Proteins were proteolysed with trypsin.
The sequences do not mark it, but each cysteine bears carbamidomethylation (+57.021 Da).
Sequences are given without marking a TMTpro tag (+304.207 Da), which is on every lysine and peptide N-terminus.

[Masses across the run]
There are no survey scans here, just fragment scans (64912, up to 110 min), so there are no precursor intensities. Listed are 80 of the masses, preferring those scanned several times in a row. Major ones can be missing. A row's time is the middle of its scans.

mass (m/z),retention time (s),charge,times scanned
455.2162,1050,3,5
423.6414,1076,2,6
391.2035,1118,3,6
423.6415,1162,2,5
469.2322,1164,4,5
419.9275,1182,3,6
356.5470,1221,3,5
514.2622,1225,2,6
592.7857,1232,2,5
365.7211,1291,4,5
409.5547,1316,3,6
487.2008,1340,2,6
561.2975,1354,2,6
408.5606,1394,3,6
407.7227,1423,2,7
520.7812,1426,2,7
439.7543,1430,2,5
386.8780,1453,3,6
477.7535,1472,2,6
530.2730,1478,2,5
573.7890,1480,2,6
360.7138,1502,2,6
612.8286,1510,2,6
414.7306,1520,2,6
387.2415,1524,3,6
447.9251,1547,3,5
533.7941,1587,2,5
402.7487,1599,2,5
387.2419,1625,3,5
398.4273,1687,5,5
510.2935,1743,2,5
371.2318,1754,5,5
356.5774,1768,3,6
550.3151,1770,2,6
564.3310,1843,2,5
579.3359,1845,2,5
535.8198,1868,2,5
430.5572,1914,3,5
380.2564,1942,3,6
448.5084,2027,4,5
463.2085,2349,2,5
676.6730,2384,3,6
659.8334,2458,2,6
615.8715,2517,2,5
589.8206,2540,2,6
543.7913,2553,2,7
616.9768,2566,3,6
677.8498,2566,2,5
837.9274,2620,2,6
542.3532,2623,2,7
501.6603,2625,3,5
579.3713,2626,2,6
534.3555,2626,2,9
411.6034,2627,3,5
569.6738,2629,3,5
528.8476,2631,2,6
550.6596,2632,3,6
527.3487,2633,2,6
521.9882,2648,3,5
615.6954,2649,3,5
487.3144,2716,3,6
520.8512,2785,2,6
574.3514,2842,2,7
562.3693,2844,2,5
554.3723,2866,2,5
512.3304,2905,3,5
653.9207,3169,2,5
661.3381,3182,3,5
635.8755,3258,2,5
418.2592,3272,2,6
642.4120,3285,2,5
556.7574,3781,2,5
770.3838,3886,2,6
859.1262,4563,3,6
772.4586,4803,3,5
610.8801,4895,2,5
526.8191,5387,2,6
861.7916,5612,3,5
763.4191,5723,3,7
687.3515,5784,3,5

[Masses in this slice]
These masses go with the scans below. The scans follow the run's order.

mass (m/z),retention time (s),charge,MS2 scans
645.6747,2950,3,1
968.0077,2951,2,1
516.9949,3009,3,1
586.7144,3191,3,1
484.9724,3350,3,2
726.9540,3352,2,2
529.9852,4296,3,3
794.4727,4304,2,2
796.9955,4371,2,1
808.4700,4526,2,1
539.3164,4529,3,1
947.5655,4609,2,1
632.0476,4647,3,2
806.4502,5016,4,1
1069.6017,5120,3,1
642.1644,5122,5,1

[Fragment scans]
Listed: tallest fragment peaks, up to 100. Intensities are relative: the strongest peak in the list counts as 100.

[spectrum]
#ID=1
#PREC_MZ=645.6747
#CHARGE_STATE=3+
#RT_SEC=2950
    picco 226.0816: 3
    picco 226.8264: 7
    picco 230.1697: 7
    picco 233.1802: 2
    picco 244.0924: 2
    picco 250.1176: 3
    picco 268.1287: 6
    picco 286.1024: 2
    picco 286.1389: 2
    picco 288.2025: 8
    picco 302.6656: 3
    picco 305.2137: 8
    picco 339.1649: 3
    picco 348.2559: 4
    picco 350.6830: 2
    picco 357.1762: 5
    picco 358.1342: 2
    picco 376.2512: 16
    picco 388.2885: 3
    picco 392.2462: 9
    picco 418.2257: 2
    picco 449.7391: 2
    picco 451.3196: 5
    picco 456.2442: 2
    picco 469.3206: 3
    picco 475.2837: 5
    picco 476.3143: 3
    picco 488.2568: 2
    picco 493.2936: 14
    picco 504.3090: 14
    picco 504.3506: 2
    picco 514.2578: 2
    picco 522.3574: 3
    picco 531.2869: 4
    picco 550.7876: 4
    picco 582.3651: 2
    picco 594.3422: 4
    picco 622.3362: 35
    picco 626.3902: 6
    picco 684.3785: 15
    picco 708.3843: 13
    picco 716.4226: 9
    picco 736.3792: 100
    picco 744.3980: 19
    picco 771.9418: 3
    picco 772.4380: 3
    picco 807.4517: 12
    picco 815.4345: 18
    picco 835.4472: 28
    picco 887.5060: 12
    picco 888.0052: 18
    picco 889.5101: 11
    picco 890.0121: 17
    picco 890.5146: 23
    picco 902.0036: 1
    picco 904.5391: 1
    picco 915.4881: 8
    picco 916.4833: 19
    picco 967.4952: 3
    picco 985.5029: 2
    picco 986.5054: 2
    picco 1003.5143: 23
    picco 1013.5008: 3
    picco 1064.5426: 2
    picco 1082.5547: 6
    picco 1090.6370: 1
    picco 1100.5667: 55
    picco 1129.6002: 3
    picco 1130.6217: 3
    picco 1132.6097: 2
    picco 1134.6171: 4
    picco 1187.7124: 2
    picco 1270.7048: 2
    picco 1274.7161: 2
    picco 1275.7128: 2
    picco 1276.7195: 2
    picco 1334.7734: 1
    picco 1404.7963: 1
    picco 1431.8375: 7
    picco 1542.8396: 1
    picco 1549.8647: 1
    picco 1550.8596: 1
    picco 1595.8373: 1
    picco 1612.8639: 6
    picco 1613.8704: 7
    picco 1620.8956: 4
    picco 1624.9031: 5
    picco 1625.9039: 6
First choice: STENVPSTAVNNELR 99%
Matched peaks: {"internal EN-H2O": 226.0816, "internal EN": 244.0924, "internal PST-H2O": 268.1287, "internal PST": 286.1389, "y2": 288.2025, "cleaved tag": 305.2137, "internal NEL-H2O": 339.1649, "internal NEL": 357.1762, "internal NNE": 358.1342, "b1": 392.2462, "y8-H2O++": 449.7391, "internal PSTAV": 456.2442, "b2-H2O": 475.2837, "b2": 493.2936, "y4-NH3": 514.2578, "y4": 531.2869, "y10++": 550.7876, "a3": 594.3422, "b3": 622.3362, "a4": 708.3843, "b4": 736.3792, "y6": 744.3980, "a5": 807.4517, "y7": 815.4345, "b5": 835.4472, "y8": 916.4833, "y9-H2O": 985.5029, "y9-H2O isotope": 986.5054, "y9": 1003.5143, "y10-H2O": 1082.5547, "y10": 1100.5667}

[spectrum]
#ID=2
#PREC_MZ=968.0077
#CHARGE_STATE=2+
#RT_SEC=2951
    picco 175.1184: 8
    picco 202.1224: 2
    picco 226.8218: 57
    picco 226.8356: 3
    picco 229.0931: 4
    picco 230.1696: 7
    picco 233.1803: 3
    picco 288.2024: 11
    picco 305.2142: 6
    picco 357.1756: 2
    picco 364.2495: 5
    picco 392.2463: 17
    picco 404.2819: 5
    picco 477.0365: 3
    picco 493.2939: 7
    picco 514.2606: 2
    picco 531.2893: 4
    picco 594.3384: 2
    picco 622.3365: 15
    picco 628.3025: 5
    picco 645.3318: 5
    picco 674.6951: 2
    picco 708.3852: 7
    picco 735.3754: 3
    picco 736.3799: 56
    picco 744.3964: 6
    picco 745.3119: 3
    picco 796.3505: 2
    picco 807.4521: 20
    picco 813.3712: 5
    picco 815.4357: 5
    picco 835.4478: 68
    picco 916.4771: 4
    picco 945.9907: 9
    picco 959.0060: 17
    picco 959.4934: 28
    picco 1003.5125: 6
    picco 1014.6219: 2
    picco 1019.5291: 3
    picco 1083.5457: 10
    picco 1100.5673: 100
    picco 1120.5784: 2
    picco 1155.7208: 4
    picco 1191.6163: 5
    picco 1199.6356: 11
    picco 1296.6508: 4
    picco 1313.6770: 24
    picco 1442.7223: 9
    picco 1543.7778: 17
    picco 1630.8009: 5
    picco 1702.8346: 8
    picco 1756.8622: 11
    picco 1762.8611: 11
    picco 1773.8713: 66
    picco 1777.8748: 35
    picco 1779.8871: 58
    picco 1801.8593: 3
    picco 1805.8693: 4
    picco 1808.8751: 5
Same neutral mass as scan 1, in a different charge state and at about the same time. Shared peaks include scan 1's b5, y2, y4, y6, y7, y8, y9 and y10.
First choice: STENVPSTAVNNELR 99%
Matched peaks: {"y1": 175.1184, "internal NN": 229.0931, "y2": 288.2024, "cleaved tag": 305.2142, "internal NEL": 357.1756, "a1": 364.2495, "b1": 392.2463, "b2": 493.2939, "y4-NH3": 514.2606, "y4": 531.2893, "a3": 594.3384, "b3": 622.3365, "y5-NH3": 628.3025, "y5": 645.3318, "a4": 708.3852, "b4": 736.3799, "y6": 744.3964, "a5": 807.4521, "y7": 815.4357, "b5": 835.4478, "y8": 916.4771, "parent-H2O++": 959.0060, "parent-NH3++": 959.4934, "y9": 1003.5125, "b7": 1019.5291, "y10-NH3": 1083.5457, "y10": 1100.5673, "b8": 1120.5784, "b9": 1191.6163, "y11": 1199.6356, "y12-NH3": 1296.6508, "y12": 1313.6770, "y13": 1442.7223, "y14": 1543.7778}

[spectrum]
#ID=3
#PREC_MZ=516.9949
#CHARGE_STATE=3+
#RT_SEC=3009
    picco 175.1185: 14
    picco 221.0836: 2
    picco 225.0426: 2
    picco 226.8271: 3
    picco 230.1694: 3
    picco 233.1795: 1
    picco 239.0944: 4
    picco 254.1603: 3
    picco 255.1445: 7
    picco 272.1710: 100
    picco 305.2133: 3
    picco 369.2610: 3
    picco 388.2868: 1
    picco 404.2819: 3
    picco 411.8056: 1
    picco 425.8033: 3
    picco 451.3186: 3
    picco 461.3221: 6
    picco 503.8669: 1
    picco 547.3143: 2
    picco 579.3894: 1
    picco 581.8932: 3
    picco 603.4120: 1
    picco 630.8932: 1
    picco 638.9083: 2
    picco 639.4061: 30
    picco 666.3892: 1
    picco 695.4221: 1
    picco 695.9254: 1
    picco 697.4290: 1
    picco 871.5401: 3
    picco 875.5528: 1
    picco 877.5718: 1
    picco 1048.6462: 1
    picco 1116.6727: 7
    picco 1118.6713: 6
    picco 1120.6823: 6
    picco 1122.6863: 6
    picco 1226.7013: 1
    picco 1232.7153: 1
First choice: KIALQDPR 85% or anything else 15%
Matched peaks: {"y1": 175.1185, "y2-H2O": 254.1603, "y2-NH3": 255.1445, "y2": 272.1710, "cleaved tag": 305.2133, "b1++": 369.2610, "b2++": 425.8033, "b3++": 461.3221, "b5++": 581.8932, "b6-NH3++": 630.8932, "b6++": 639.4061}

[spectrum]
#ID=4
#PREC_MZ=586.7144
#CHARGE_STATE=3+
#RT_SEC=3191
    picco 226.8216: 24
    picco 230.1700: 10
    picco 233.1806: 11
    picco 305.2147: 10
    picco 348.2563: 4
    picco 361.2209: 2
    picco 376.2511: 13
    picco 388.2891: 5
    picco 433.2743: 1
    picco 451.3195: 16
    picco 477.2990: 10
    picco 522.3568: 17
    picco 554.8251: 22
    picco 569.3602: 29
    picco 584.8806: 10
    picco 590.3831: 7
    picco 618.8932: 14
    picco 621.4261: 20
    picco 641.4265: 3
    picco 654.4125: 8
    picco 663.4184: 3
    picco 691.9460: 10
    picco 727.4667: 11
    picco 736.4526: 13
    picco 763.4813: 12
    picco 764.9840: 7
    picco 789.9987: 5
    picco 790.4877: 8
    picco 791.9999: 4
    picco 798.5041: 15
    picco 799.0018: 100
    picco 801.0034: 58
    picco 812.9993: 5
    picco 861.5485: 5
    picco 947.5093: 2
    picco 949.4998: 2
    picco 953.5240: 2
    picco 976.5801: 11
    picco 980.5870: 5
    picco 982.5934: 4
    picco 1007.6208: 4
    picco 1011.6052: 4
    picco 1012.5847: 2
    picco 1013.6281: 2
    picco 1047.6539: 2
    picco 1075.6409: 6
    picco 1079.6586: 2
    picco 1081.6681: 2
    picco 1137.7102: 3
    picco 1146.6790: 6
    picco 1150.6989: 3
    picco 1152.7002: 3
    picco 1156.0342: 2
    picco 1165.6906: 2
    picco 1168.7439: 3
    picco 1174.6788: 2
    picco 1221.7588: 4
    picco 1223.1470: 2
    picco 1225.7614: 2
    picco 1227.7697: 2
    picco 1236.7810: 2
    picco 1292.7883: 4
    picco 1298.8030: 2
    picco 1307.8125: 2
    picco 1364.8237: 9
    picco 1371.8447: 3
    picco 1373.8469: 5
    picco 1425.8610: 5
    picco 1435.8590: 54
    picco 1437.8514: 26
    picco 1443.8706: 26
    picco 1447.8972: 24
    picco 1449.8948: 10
First choice: ATIKDVAK 99%
Matched peaks: {"cleaved tag": 305.2147, "a1": 348.2563, "b1": 376.2511, "y1": 451.3195, "b2": 477.2990, "y2": 522.3568, "b5++": 569.3602, "y5++": 584.8806, "b3": 590.3831, "b6++": 618.8932, "y3": 621.4261, "y6++": 641.4265, "b7++": 654.4125, "y7++": 691.9460, "y4": 736.4526, "b5": 1137.7102, "y5": 1168.7439, "b6": 1236.7810, "b7": 1307.8125}

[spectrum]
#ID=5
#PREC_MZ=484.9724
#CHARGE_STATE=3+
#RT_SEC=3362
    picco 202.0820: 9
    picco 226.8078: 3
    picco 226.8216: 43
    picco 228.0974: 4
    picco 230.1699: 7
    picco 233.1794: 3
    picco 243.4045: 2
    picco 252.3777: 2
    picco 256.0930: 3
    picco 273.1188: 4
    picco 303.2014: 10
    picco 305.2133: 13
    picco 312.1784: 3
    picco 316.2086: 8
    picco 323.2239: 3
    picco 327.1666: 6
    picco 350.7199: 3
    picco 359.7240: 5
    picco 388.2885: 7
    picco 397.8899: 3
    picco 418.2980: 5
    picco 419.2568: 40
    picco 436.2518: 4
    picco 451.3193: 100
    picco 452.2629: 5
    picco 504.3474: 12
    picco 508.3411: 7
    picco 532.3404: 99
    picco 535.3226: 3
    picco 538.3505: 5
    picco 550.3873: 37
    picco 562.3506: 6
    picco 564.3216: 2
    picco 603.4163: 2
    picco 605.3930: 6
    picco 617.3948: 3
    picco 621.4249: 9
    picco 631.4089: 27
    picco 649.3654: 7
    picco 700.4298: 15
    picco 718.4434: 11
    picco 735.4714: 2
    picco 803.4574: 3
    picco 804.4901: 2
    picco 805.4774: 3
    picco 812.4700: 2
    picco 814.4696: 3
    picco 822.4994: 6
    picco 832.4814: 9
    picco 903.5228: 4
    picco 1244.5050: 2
First choice: NLVSNAVK 99%
Matched peaks: {"internal SN": 202.0820, "internal SNA": 273.1188, "cleaved tag": 305.2133, "y4-NH3++": 359.7240, "b1": 419.2568, "y1": 451.3193, "a2": 504.3474, "b2": 532.3404, "y2": 550.3873, "a3": 603.4163, "y3": 621.4249, "b3": 631.4089, "b4-H2O": 700.4298, "b4": 718.4434, "y4": 735.4714, "y5-H2O": 804.4901, "y5-NH3": 805.4774, "b5-H2O": 814.4696, "y5": 822.4994, "b5": 832.4814, "b6": 903.5228}

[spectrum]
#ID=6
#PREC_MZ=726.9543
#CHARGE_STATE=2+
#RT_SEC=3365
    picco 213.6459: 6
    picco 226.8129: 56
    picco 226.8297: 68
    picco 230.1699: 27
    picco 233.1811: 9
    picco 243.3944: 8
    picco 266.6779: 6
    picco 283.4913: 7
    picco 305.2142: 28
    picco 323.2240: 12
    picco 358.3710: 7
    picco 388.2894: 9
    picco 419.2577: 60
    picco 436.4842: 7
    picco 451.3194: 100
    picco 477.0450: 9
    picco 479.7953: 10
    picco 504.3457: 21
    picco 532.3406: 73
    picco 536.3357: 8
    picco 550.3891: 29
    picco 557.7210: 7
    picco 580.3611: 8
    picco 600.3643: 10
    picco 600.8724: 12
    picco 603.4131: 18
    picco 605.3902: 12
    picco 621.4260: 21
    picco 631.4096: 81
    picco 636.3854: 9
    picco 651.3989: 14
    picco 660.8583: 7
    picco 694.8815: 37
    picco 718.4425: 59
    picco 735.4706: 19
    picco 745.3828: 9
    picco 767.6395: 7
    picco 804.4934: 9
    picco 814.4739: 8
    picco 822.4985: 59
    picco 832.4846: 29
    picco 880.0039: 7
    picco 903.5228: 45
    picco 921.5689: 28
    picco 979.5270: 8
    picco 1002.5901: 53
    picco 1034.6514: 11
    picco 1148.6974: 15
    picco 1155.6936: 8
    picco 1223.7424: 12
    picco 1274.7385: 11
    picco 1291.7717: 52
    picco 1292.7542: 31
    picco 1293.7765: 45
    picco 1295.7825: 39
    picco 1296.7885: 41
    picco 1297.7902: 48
Same neutral mass as scan 5, in a different charge state and at about the same time. Shared peaks include that scan's b4, b5, b6, y1, y2, y3, y4 and y5.
First choice: NLVSNAVK 99%
Matched peaks: {"cleaved tag": 305.2142, "b1": 419.2577, "y1": 451.3194, "a2": 504.3457, "b2": 532.3406, "y2": 550.3891, "a3": 603.4131, "y3": 621.4260, "b3": 631.4096, "b4": 718.4425, "y4": 735.4706, "y5-H2O": 804.4934, "b5-H2O": 814.4739, "y5": 822.4985, "b5": 832.4846, "b6": 903.5228, "y6": 921.5689, "b7": 1002.5901, "y7": 1034.6514}

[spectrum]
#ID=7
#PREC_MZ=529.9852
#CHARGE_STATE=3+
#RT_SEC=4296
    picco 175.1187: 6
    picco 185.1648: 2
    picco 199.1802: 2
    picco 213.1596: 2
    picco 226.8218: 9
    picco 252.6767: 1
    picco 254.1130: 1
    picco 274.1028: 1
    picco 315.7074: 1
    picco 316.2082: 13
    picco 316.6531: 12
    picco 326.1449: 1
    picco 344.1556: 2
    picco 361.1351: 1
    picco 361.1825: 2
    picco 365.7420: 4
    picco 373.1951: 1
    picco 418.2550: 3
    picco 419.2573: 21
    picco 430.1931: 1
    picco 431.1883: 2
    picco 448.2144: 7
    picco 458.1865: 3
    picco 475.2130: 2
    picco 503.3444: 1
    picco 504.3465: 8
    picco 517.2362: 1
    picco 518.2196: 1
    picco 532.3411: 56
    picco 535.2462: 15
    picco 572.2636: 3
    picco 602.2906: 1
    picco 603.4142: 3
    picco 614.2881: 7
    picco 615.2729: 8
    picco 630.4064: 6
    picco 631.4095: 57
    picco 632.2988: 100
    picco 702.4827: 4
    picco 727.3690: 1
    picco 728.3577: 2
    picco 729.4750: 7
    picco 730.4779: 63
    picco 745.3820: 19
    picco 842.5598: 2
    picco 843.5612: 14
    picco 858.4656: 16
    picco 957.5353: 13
First choice: NIVVILPSSGER 99%
Matched peaks: {"y1": 175.1187, "internal IV-CO": 185.1648, "internal IV": 213.1596, "internal SGE": 274.1028, "y6++": 316.6531, "y3-NH3": 344.1556, "internal SSGE": 361.1351, "y3": 361.1825, "y7++": 373.1951, "b1": 419.2573, "y4-NH3": 431.1883, "y4": 448.2144, "internal PSSGE": 458.1865, "a2": 504.3465, "y5-H2O": 517.2362, "y5-NH3": 518.2196, "b2": 532.3411, "y5": 535.2462, "a3": 603.4142, "y6-H2O": 614.2881, "y6-NH3": 615.2729, "b3": 631.4095, "y6": 632.2988, "a4": 702.4827, "y7-H2O": 727.3690, "y7-NH3": 728.3577, "b4": 730.4779, "y7": 745.3820, "b5": 843.5612, "y8": 858.4656, "y9": 957.5353}

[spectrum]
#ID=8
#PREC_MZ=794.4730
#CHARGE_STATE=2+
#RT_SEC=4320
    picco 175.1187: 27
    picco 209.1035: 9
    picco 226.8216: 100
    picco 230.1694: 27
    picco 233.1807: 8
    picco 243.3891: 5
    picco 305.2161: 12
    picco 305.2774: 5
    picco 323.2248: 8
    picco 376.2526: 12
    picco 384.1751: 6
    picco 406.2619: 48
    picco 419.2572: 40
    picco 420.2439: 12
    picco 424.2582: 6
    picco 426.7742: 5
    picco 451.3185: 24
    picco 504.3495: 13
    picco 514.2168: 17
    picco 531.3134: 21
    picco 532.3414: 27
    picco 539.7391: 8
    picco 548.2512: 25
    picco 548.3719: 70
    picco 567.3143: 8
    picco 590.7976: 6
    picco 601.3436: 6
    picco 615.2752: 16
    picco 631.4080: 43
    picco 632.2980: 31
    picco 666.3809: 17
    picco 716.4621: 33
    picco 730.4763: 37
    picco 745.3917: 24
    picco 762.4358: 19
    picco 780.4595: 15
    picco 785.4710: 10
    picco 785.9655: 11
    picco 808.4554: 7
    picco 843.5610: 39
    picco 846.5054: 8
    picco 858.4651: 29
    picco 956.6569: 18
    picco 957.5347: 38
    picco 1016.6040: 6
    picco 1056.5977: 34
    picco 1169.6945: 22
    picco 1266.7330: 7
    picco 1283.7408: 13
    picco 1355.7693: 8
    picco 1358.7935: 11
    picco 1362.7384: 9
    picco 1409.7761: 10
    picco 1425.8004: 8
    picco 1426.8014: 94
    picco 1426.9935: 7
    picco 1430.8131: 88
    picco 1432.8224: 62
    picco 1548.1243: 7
The same neutral mass as scan 7, in a different charge state and at about the same time. Shared peaks include that scan's b2, b3, b4, b5, y1, y6, y8 and y9.
First choice: NIVVILPSSGER 99%
Matched peaks: {"y1": 175.1187, "cleaved tag": 305.2161, "b1": 419.2572, "a2": 504.3495, "b2": 532.3414, "y6-NH3": 615.2752, "b3": 631.4080, "y6": 632.2980, "b4": 730.4763, "parent-H2O++": 785.4710, "parent-NH3++": 785.9655, "b5": 843.5610, "y8": 858.4651, "y9": 957.5347, "y10": 1056.5977, "y11": 1169.6945}

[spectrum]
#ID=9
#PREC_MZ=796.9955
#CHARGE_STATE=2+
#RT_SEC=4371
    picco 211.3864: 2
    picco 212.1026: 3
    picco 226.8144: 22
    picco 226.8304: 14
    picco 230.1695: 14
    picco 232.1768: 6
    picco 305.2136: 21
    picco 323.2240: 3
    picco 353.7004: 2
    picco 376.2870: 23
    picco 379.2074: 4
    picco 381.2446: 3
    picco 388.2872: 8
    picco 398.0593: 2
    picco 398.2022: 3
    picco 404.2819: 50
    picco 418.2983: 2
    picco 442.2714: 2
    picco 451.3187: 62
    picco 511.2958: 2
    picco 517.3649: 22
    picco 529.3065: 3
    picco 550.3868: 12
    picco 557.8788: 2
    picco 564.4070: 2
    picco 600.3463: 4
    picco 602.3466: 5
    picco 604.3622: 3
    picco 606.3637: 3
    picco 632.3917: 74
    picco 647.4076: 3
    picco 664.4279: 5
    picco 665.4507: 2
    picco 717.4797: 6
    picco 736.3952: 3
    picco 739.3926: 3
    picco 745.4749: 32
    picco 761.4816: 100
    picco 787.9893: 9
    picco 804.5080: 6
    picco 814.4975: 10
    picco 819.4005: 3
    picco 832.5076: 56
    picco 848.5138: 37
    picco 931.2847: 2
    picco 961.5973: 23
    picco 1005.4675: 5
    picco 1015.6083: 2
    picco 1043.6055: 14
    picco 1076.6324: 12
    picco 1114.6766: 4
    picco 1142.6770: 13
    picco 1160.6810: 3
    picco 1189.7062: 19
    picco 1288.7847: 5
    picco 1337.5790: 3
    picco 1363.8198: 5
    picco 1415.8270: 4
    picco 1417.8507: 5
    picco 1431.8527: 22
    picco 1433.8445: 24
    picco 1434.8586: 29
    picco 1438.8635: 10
First choice: VLDLSPNVK 99%
Matched peaks: {"internal PN": 212.1026, "cleaved tag": 305.2136, "a1": 376.2870, "y4++": 381.2446, "internal SPNV": 398.2022, "b1": 404.2819, "y1": 451.3187, "b2": 517.3649, "y2": 550.3868, "b3": 632.3917, "y3-NH3": 647.4076, "y3": 664.4279, "a4": 717.4797, "b4": 745.4749, "y4": 761.4816, "parent-H2O++": 787.9893, "a5": 804.5080, "b5-H2O": 814.4975, "b5": 832.5076, "y5": 848.5138, "y6": 961.5973, "a7": 1015.6083, "b7": 1043.6055, "y7": 1076.6324, "a8": 1114.6766, "b8": 1142.6770, "y8": 1189.7062}

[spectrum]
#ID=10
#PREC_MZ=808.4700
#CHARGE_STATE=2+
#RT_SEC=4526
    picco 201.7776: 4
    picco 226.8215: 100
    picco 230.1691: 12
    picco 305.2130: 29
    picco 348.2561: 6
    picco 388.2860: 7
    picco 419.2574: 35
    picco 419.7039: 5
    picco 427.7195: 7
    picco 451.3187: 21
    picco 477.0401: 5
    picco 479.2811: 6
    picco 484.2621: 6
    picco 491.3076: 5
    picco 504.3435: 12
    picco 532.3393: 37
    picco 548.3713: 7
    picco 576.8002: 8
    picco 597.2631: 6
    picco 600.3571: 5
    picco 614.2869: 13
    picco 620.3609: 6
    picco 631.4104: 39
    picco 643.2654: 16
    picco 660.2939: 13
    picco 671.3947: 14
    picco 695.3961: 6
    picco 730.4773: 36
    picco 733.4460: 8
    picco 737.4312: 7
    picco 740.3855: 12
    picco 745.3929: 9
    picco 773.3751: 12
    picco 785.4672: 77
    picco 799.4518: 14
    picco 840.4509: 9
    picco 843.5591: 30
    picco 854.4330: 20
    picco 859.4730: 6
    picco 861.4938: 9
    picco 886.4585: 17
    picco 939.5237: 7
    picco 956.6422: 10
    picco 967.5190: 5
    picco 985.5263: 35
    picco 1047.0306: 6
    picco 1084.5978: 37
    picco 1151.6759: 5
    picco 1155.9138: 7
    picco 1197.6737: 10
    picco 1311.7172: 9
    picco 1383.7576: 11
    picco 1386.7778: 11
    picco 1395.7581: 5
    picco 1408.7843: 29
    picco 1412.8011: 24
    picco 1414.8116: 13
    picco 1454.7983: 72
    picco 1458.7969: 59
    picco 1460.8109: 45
First choice: NIVVILPS(+27.99)SGER 45% or NIVVILPSS(+27.99)GER 40% or anything else 15%
The peaks do not settle the modification site.
Matched peaks (first sequence): {"cleaved tag": 305.2130, "b1": 419.2574, "y9-H2O++": 484.2621, "a2": 504.3435, "b2": 532.3393, "b3": 631.4104, "y6-NH3": 643.2654, "y6": 660.2939, "b4": 730.4773, "y7": 773.3751, "b5": 843.5591, "y8": 886.4585, "b6": 956.6422, "y9-H2O": 967.5190, "y9": 985.5263, "y10": 1084.5978, "y11": 1197.6737}

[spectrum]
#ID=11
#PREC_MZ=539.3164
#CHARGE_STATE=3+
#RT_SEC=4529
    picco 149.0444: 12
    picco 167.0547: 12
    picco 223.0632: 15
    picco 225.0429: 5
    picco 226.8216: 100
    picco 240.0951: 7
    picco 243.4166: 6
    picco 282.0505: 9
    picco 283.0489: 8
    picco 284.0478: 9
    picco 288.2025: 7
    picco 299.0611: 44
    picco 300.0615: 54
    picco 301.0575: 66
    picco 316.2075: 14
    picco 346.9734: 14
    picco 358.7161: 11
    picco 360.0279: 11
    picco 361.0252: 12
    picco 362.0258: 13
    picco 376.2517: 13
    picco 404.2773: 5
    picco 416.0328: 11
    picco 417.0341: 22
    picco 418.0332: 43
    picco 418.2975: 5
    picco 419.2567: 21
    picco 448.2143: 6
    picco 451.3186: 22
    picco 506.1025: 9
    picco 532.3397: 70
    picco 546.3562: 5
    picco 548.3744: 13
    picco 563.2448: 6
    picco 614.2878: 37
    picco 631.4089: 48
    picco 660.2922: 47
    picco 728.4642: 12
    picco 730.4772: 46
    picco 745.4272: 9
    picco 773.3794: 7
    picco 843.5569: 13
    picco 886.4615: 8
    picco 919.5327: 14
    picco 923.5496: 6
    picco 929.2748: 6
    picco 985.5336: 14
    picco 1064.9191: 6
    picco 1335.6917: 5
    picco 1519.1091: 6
Relative to scan 7, the neutral mass is about 27.99 Da heavier. Recurring here: scan 7's b1, b2, b3, b4, b5 and y4. Moved by the same mass: that scan's y5 to 563.2448, y6 to 660.2922, y7 to 773.3794, y8 to 886.4615, y9 to 985.5336.
First choice: NIVVILPS(+27.99)SGER 85% or NIVVILPSS(+27.99)GER 5%
The peaks do not settle the modification site.
Matched peaks (first sequence): {"b1": 419.2567, "y4": 448.2143, "b2": 532.3397, "y5": 563.2448, "b3": 631.4089, "y6": 660.2922, "b4": 730.4772, "y7": 773.3794, "b5": 843.5569, "y8": 886.4615, "y9": 985.5336}

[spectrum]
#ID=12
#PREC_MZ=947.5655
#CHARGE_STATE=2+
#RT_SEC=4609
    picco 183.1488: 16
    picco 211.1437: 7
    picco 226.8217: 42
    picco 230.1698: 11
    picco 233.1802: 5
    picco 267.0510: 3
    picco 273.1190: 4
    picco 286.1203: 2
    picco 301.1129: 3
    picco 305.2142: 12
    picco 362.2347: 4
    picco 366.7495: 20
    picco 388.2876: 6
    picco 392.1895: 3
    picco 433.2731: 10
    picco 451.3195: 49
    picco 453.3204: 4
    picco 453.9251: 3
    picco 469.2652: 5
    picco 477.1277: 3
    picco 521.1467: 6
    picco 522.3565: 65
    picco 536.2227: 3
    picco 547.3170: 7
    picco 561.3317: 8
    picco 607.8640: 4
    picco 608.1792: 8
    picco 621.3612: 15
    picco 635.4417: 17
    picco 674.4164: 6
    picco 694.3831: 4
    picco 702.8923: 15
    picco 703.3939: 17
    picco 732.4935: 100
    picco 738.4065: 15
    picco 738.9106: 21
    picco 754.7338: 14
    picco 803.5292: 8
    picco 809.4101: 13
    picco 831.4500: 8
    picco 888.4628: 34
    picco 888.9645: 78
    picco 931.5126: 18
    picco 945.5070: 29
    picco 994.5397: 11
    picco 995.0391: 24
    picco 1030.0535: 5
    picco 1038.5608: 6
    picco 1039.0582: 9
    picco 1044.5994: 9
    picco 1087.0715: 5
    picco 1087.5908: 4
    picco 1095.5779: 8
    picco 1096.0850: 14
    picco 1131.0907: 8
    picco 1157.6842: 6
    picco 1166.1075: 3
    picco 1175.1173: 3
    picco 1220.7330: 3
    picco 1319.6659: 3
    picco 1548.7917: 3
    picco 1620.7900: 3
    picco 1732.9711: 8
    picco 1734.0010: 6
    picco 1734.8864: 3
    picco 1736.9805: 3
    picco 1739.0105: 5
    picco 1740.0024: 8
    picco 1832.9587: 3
First choice: QQLQEILSQAK 99%
Matched peaks: {"cleaved tag": 305.2142, "b1": 433.2731, "y1": 451.3195, "y2": 522.3565, "b2": 561.3317, "b3": 674.4164, "b5": 931.5126, "b6": 1044.5994, "b7": 1157.6842}

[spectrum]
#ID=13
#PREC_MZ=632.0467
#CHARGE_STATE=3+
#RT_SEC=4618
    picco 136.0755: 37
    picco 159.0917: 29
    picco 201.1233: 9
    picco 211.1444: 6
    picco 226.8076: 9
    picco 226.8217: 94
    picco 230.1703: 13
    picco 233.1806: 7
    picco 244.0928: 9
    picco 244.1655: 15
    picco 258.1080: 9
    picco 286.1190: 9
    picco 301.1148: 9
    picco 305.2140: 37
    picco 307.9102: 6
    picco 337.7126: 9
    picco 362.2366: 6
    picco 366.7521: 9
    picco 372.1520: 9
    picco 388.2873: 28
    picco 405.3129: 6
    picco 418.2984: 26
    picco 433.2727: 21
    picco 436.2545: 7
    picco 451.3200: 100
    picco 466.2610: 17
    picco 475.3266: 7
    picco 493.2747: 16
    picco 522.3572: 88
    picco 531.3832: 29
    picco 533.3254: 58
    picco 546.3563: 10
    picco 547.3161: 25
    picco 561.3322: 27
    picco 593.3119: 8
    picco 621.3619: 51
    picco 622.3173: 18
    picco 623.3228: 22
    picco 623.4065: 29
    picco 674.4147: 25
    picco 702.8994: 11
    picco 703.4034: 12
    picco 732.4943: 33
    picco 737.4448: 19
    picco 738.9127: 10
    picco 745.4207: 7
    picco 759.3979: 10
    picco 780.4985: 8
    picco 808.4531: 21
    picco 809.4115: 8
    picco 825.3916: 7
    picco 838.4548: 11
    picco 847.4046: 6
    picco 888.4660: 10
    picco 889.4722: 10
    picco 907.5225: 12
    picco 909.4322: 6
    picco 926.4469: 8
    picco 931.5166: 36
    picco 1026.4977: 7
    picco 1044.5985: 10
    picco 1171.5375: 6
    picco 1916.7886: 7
Same neutral mass as scan 12, at another charge and at about the same time. Shared peaks include that scan's b1, b2, b3, b5, b6, y1 and y2.
First choice: QQLQEILSQAK 99%
Matched peaks: {"cleaved tag": 305.2140, "b1": 433.2727, "y1": 451.3200, "y2": 522.3572, "b2": 561.3322, "b3": 674.4147, "y4": 737.4448, "b5": 931.5166, "b6": 1044.5985}

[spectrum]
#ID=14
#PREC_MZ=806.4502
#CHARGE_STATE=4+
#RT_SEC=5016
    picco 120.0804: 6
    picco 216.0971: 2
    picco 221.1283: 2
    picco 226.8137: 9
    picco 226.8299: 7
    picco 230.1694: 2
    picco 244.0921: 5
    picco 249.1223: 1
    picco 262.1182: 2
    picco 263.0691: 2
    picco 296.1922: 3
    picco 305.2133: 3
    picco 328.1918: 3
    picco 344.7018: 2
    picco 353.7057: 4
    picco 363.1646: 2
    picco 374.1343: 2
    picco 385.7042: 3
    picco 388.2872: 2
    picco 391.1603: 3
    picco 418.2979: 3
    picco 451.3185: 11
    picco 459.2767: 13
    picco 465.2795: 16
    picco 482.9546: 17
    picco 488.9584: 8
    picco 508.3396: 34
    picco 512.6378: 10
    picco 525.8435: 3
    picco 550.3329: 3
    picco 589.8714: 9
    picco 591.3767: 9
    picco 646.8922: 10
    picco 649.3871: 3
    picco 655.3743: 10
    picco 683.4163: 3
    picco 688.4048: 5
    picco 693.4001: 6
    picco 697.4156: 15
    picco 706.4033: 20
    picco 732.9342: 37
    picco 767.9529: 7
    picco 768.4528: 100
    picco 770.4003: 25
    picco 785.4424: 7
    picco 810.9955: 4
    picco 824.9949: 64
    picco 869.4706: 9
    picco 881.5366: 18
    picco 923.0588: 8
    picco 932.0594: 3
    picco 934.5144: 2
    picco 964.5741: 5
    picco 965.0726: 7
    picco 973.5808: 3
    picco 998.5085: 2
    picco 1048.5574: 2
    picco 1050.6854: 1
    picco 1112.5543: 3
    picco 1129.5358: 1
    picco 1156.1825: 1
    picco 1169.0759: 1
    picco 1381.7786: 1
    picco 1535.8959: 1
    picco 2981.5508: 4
First choice: LKEAQNTAALLTTFNEVDM(+15.99)GK 99%
Matched peaks: {"imm. F": 120.0804, "internal NT": 216.0971, "internal TF-CO": 221.1283, "internal NE": 244.0921, "internal TF": 249.1223, "internal FN": 262.1182, "internal DM(+15.99)": 263.0691, "y3-CH4SO++": 296.1922, "cleaved tag": 305.2133, "y3++": 328.1918, "y4-CH4SO++": 353.7057, "internal TFN": 363.1646, "y4++": 385.7042, "internal FNE": 391.1603, "b1": 418.2979, "y1": 451.3185, "y2": 508.3396, "b4++": 525.8435, "b5++": 589.8714, "y3-CH4SO": 591.3767, "b6++": 646.8922, "y3": 655.3743, "b7-H2O++": 688.4048, "b7++": 697.4156, "y4-CH4SO": 706.4033, "b8++": 732.9342, "b9++": 768.4528, "y4": 770.4003, "b10++": 824.9949, "y5": 869.4706, "b11++": 881.5366, "b12-H2O++": 923.0588, "b12++": 932.0594, "y6-CH4SO": 934.5144, "b13-H2O++": 973.5808, "y6": 998.5085, "y7-CH4SO": 1048.5574, "b4": 1050.6854, "y7": 1112.5543, "b9": 1535.8959}

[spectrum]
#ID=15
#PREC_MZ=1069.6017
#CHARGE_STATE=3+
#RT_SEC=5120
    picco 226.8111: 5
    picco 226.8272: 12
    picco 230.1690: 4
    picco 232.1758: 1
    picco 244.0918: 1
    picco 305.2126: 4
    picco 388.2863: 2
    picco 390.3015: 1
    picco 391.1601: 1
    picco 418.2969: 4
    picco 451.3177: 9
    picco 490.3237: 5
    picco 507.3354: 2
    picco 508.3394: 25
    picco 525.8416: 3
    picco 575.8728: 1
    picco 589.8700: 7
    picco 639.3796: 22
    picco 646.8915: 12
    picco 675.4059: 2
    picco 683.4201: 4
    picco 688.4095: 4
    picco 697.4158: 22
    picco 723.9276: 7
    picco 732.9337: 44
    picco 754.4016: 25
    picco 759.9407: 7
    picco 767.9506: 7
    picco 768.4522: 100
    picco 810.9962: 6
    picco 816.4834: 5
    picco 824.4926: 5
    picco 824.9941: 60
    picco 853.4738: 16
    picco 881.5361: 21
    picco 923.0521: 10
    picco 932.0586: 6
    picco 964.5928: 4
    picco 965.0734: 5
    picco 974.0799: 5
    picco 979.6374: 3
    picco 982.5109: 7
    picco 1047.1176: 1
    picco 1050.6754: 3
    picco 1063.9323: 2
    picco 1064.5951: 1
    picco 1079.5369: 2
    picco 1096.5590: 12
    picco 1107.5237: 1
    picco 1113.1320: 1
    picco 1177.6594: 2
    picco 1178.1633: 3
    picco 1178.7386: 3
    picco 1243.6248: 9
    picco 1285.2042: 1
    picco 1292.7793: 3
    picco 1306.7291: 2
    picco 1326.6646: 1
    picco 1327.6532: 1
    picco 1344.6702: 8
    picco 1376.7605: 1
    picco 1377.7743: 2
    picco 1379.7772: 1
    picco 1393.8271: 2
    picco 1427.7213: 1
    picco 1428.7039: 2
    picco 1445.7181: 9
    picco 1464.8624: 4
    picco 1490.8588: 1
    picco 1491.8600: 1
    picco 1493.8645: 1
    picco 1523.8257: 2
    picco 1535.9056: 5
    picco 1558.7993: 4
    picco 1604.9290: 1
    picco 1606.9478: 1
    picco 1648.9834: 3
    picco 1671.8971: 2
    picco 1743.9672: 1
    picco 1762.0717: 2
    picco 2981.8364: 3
Relative to scan 14, this peptide measures about 15.99 Da lighter. Recurring here: that scan's b8++, b9, b9++, b10++, b11++, b12++, y1 and y2. Moved by the same mass: that scan's y3 to 639.3796, y4 to 754.4016, y5 to 853.4738, y6 to 982.5109, y7 to 1096.5590.
First choice: LKEAQNTAALLTTFNEVDMGK 99%
Matched peaks: {"internal NE": 244.0918, "cleaved tag": 305.2126, "a1": 390.3015, "internal FNE": 391.1601, "b1": 418.2969, "y1": 451.3177, "b3++": 490.3237, "y2": 508.3394, "b4++": 525.8416, "b5++": 589.8700, "y3": 639.3796, "b6++": 646.8915, "b7-H2O++": 688.4095, "b7++": 697.4158, "b8-H2O++": 723.9276, "b8++": 732.9337, "y4": 754.4016, "b9-NH3++": 759.9407, "b9++": 768.4522, "b10-NH3++": 816.4834, "b10++": 824.9941, "y5": 853.4738, "b11++": 881.5361, "b12-H2O++": 923.0521, "b12++": 932.0586, "b3": 979.6374, "y6": 982.5109, "b14-H2O++": 1047.1176, "b4": 1050.6754, "y7-NH3": 1079.5369, "y7": 1096.5590, "b15++": 1113.1320, "b16++": 1177.6594, "b16++ isotope": 1178.1633, "b5": 1178.7386, "y8": 1243.6248, "b6": 1292.7793, "y9-H2O": 1326.6646, "y9-NH3": 1327.6532, "y9": 1344.6702, "b7": 1393.8271, "y10-H2O": 1427.7213, "y10-NH3": 1428.7039, "y10": 1445.7181, "b8": 1464.8624, "b9": 1535.9056, "y11": 1558.7993, "b10": 1648.9834, "y12": 1671.8971, "b11": 1762.0717}

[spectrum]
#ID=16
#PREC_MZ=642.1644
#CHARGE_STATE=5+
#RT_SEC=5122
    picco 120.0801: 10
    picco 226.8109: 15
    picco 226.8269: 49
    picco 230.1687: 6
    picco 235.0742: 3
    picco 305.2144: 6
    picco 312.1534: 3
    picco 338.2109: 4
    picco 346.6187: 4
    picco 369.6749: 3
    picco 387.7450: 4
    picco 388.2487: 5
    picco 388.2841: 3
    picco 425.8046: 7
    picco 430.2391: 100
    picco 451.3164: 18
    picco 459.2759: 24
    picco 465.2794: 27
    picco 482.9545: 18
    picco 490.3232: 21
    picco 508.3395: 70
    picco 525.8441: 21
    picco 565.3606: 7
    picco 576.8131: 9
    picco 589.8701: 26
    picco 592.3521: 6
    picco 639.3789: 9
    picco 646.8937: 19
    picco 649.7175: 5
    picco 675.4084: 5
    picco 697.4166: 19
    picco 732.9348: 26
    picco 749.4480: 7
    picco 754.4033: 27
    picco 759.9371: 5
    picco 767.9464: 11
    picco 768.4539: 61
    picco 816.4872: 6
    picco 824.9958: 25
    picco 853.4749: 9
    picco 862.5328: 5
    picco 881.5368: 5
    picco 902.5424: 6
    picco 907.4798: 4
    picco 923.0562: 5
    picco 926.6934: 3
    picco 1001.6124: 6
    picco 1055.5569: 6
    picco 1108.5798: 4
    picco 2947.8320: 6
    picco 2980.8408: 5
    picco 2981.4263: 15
Same neutral mass as scan 15, at another charge and at about the same time. Shared peaks include that scan's b9++, b10++, b11++, y1, y2, y3, y4 and y5.
First choice: LKEAQNTAALLTTFNEVDMGK 99%
Matched peaks: {"imm. F": 120.0801, "cleaved tag": 305.2144, "b2++": 425.8046, "y1": 451.3164, "b3++": 490.3232, "y2": 508.3395, "b4++": 525.8441, "b5++": 589.8701, "y3": 639.3789, "b6++": 646.8937, "b7++": 697.4166, "b8++": 732.9348, "y4": 754.4033, "b9-NH3++": 759.9371, "b9++": 768.4539, "b10-NH3++": 816.4872, "b10++": 824.9958, "y5": 853.4749, "b11++": 881.5368, "y14++": 907.4798, "b12-H2O++": 923.0562}

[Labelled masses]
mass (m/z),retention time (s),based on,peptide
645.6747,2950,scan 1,STENVPSTAVNNELR
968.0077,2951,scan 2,STENVPSTAVNNELR
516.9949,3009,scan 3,KIALQDPR
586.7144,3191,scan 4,ATIKDVAK
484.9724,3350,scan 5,NLVSNAVK
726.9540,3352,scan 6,NLVSNAVK
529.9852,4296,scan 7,NIVVILPSSGER
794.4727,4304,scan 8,NIVVILPSSGER
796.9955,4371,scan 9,VLDLSPNVK
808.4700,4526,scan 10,NIVVILPS(+27.99)SGER (site uncertain)
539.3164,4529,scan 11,NIVVILPS(+27.99)SGER (site uncertain)
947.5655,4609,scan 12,QQLQEILSQAK
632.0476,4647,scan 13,QQLQEILSQAK
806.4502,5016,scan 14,LKEAQNTAALLTTFNEVDM(+15.99)GK
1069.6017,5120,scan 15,LKEAQNTAALLTTFNEVDMGK
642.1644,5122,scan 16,LKEAQNTAALLTTFNEVDMGK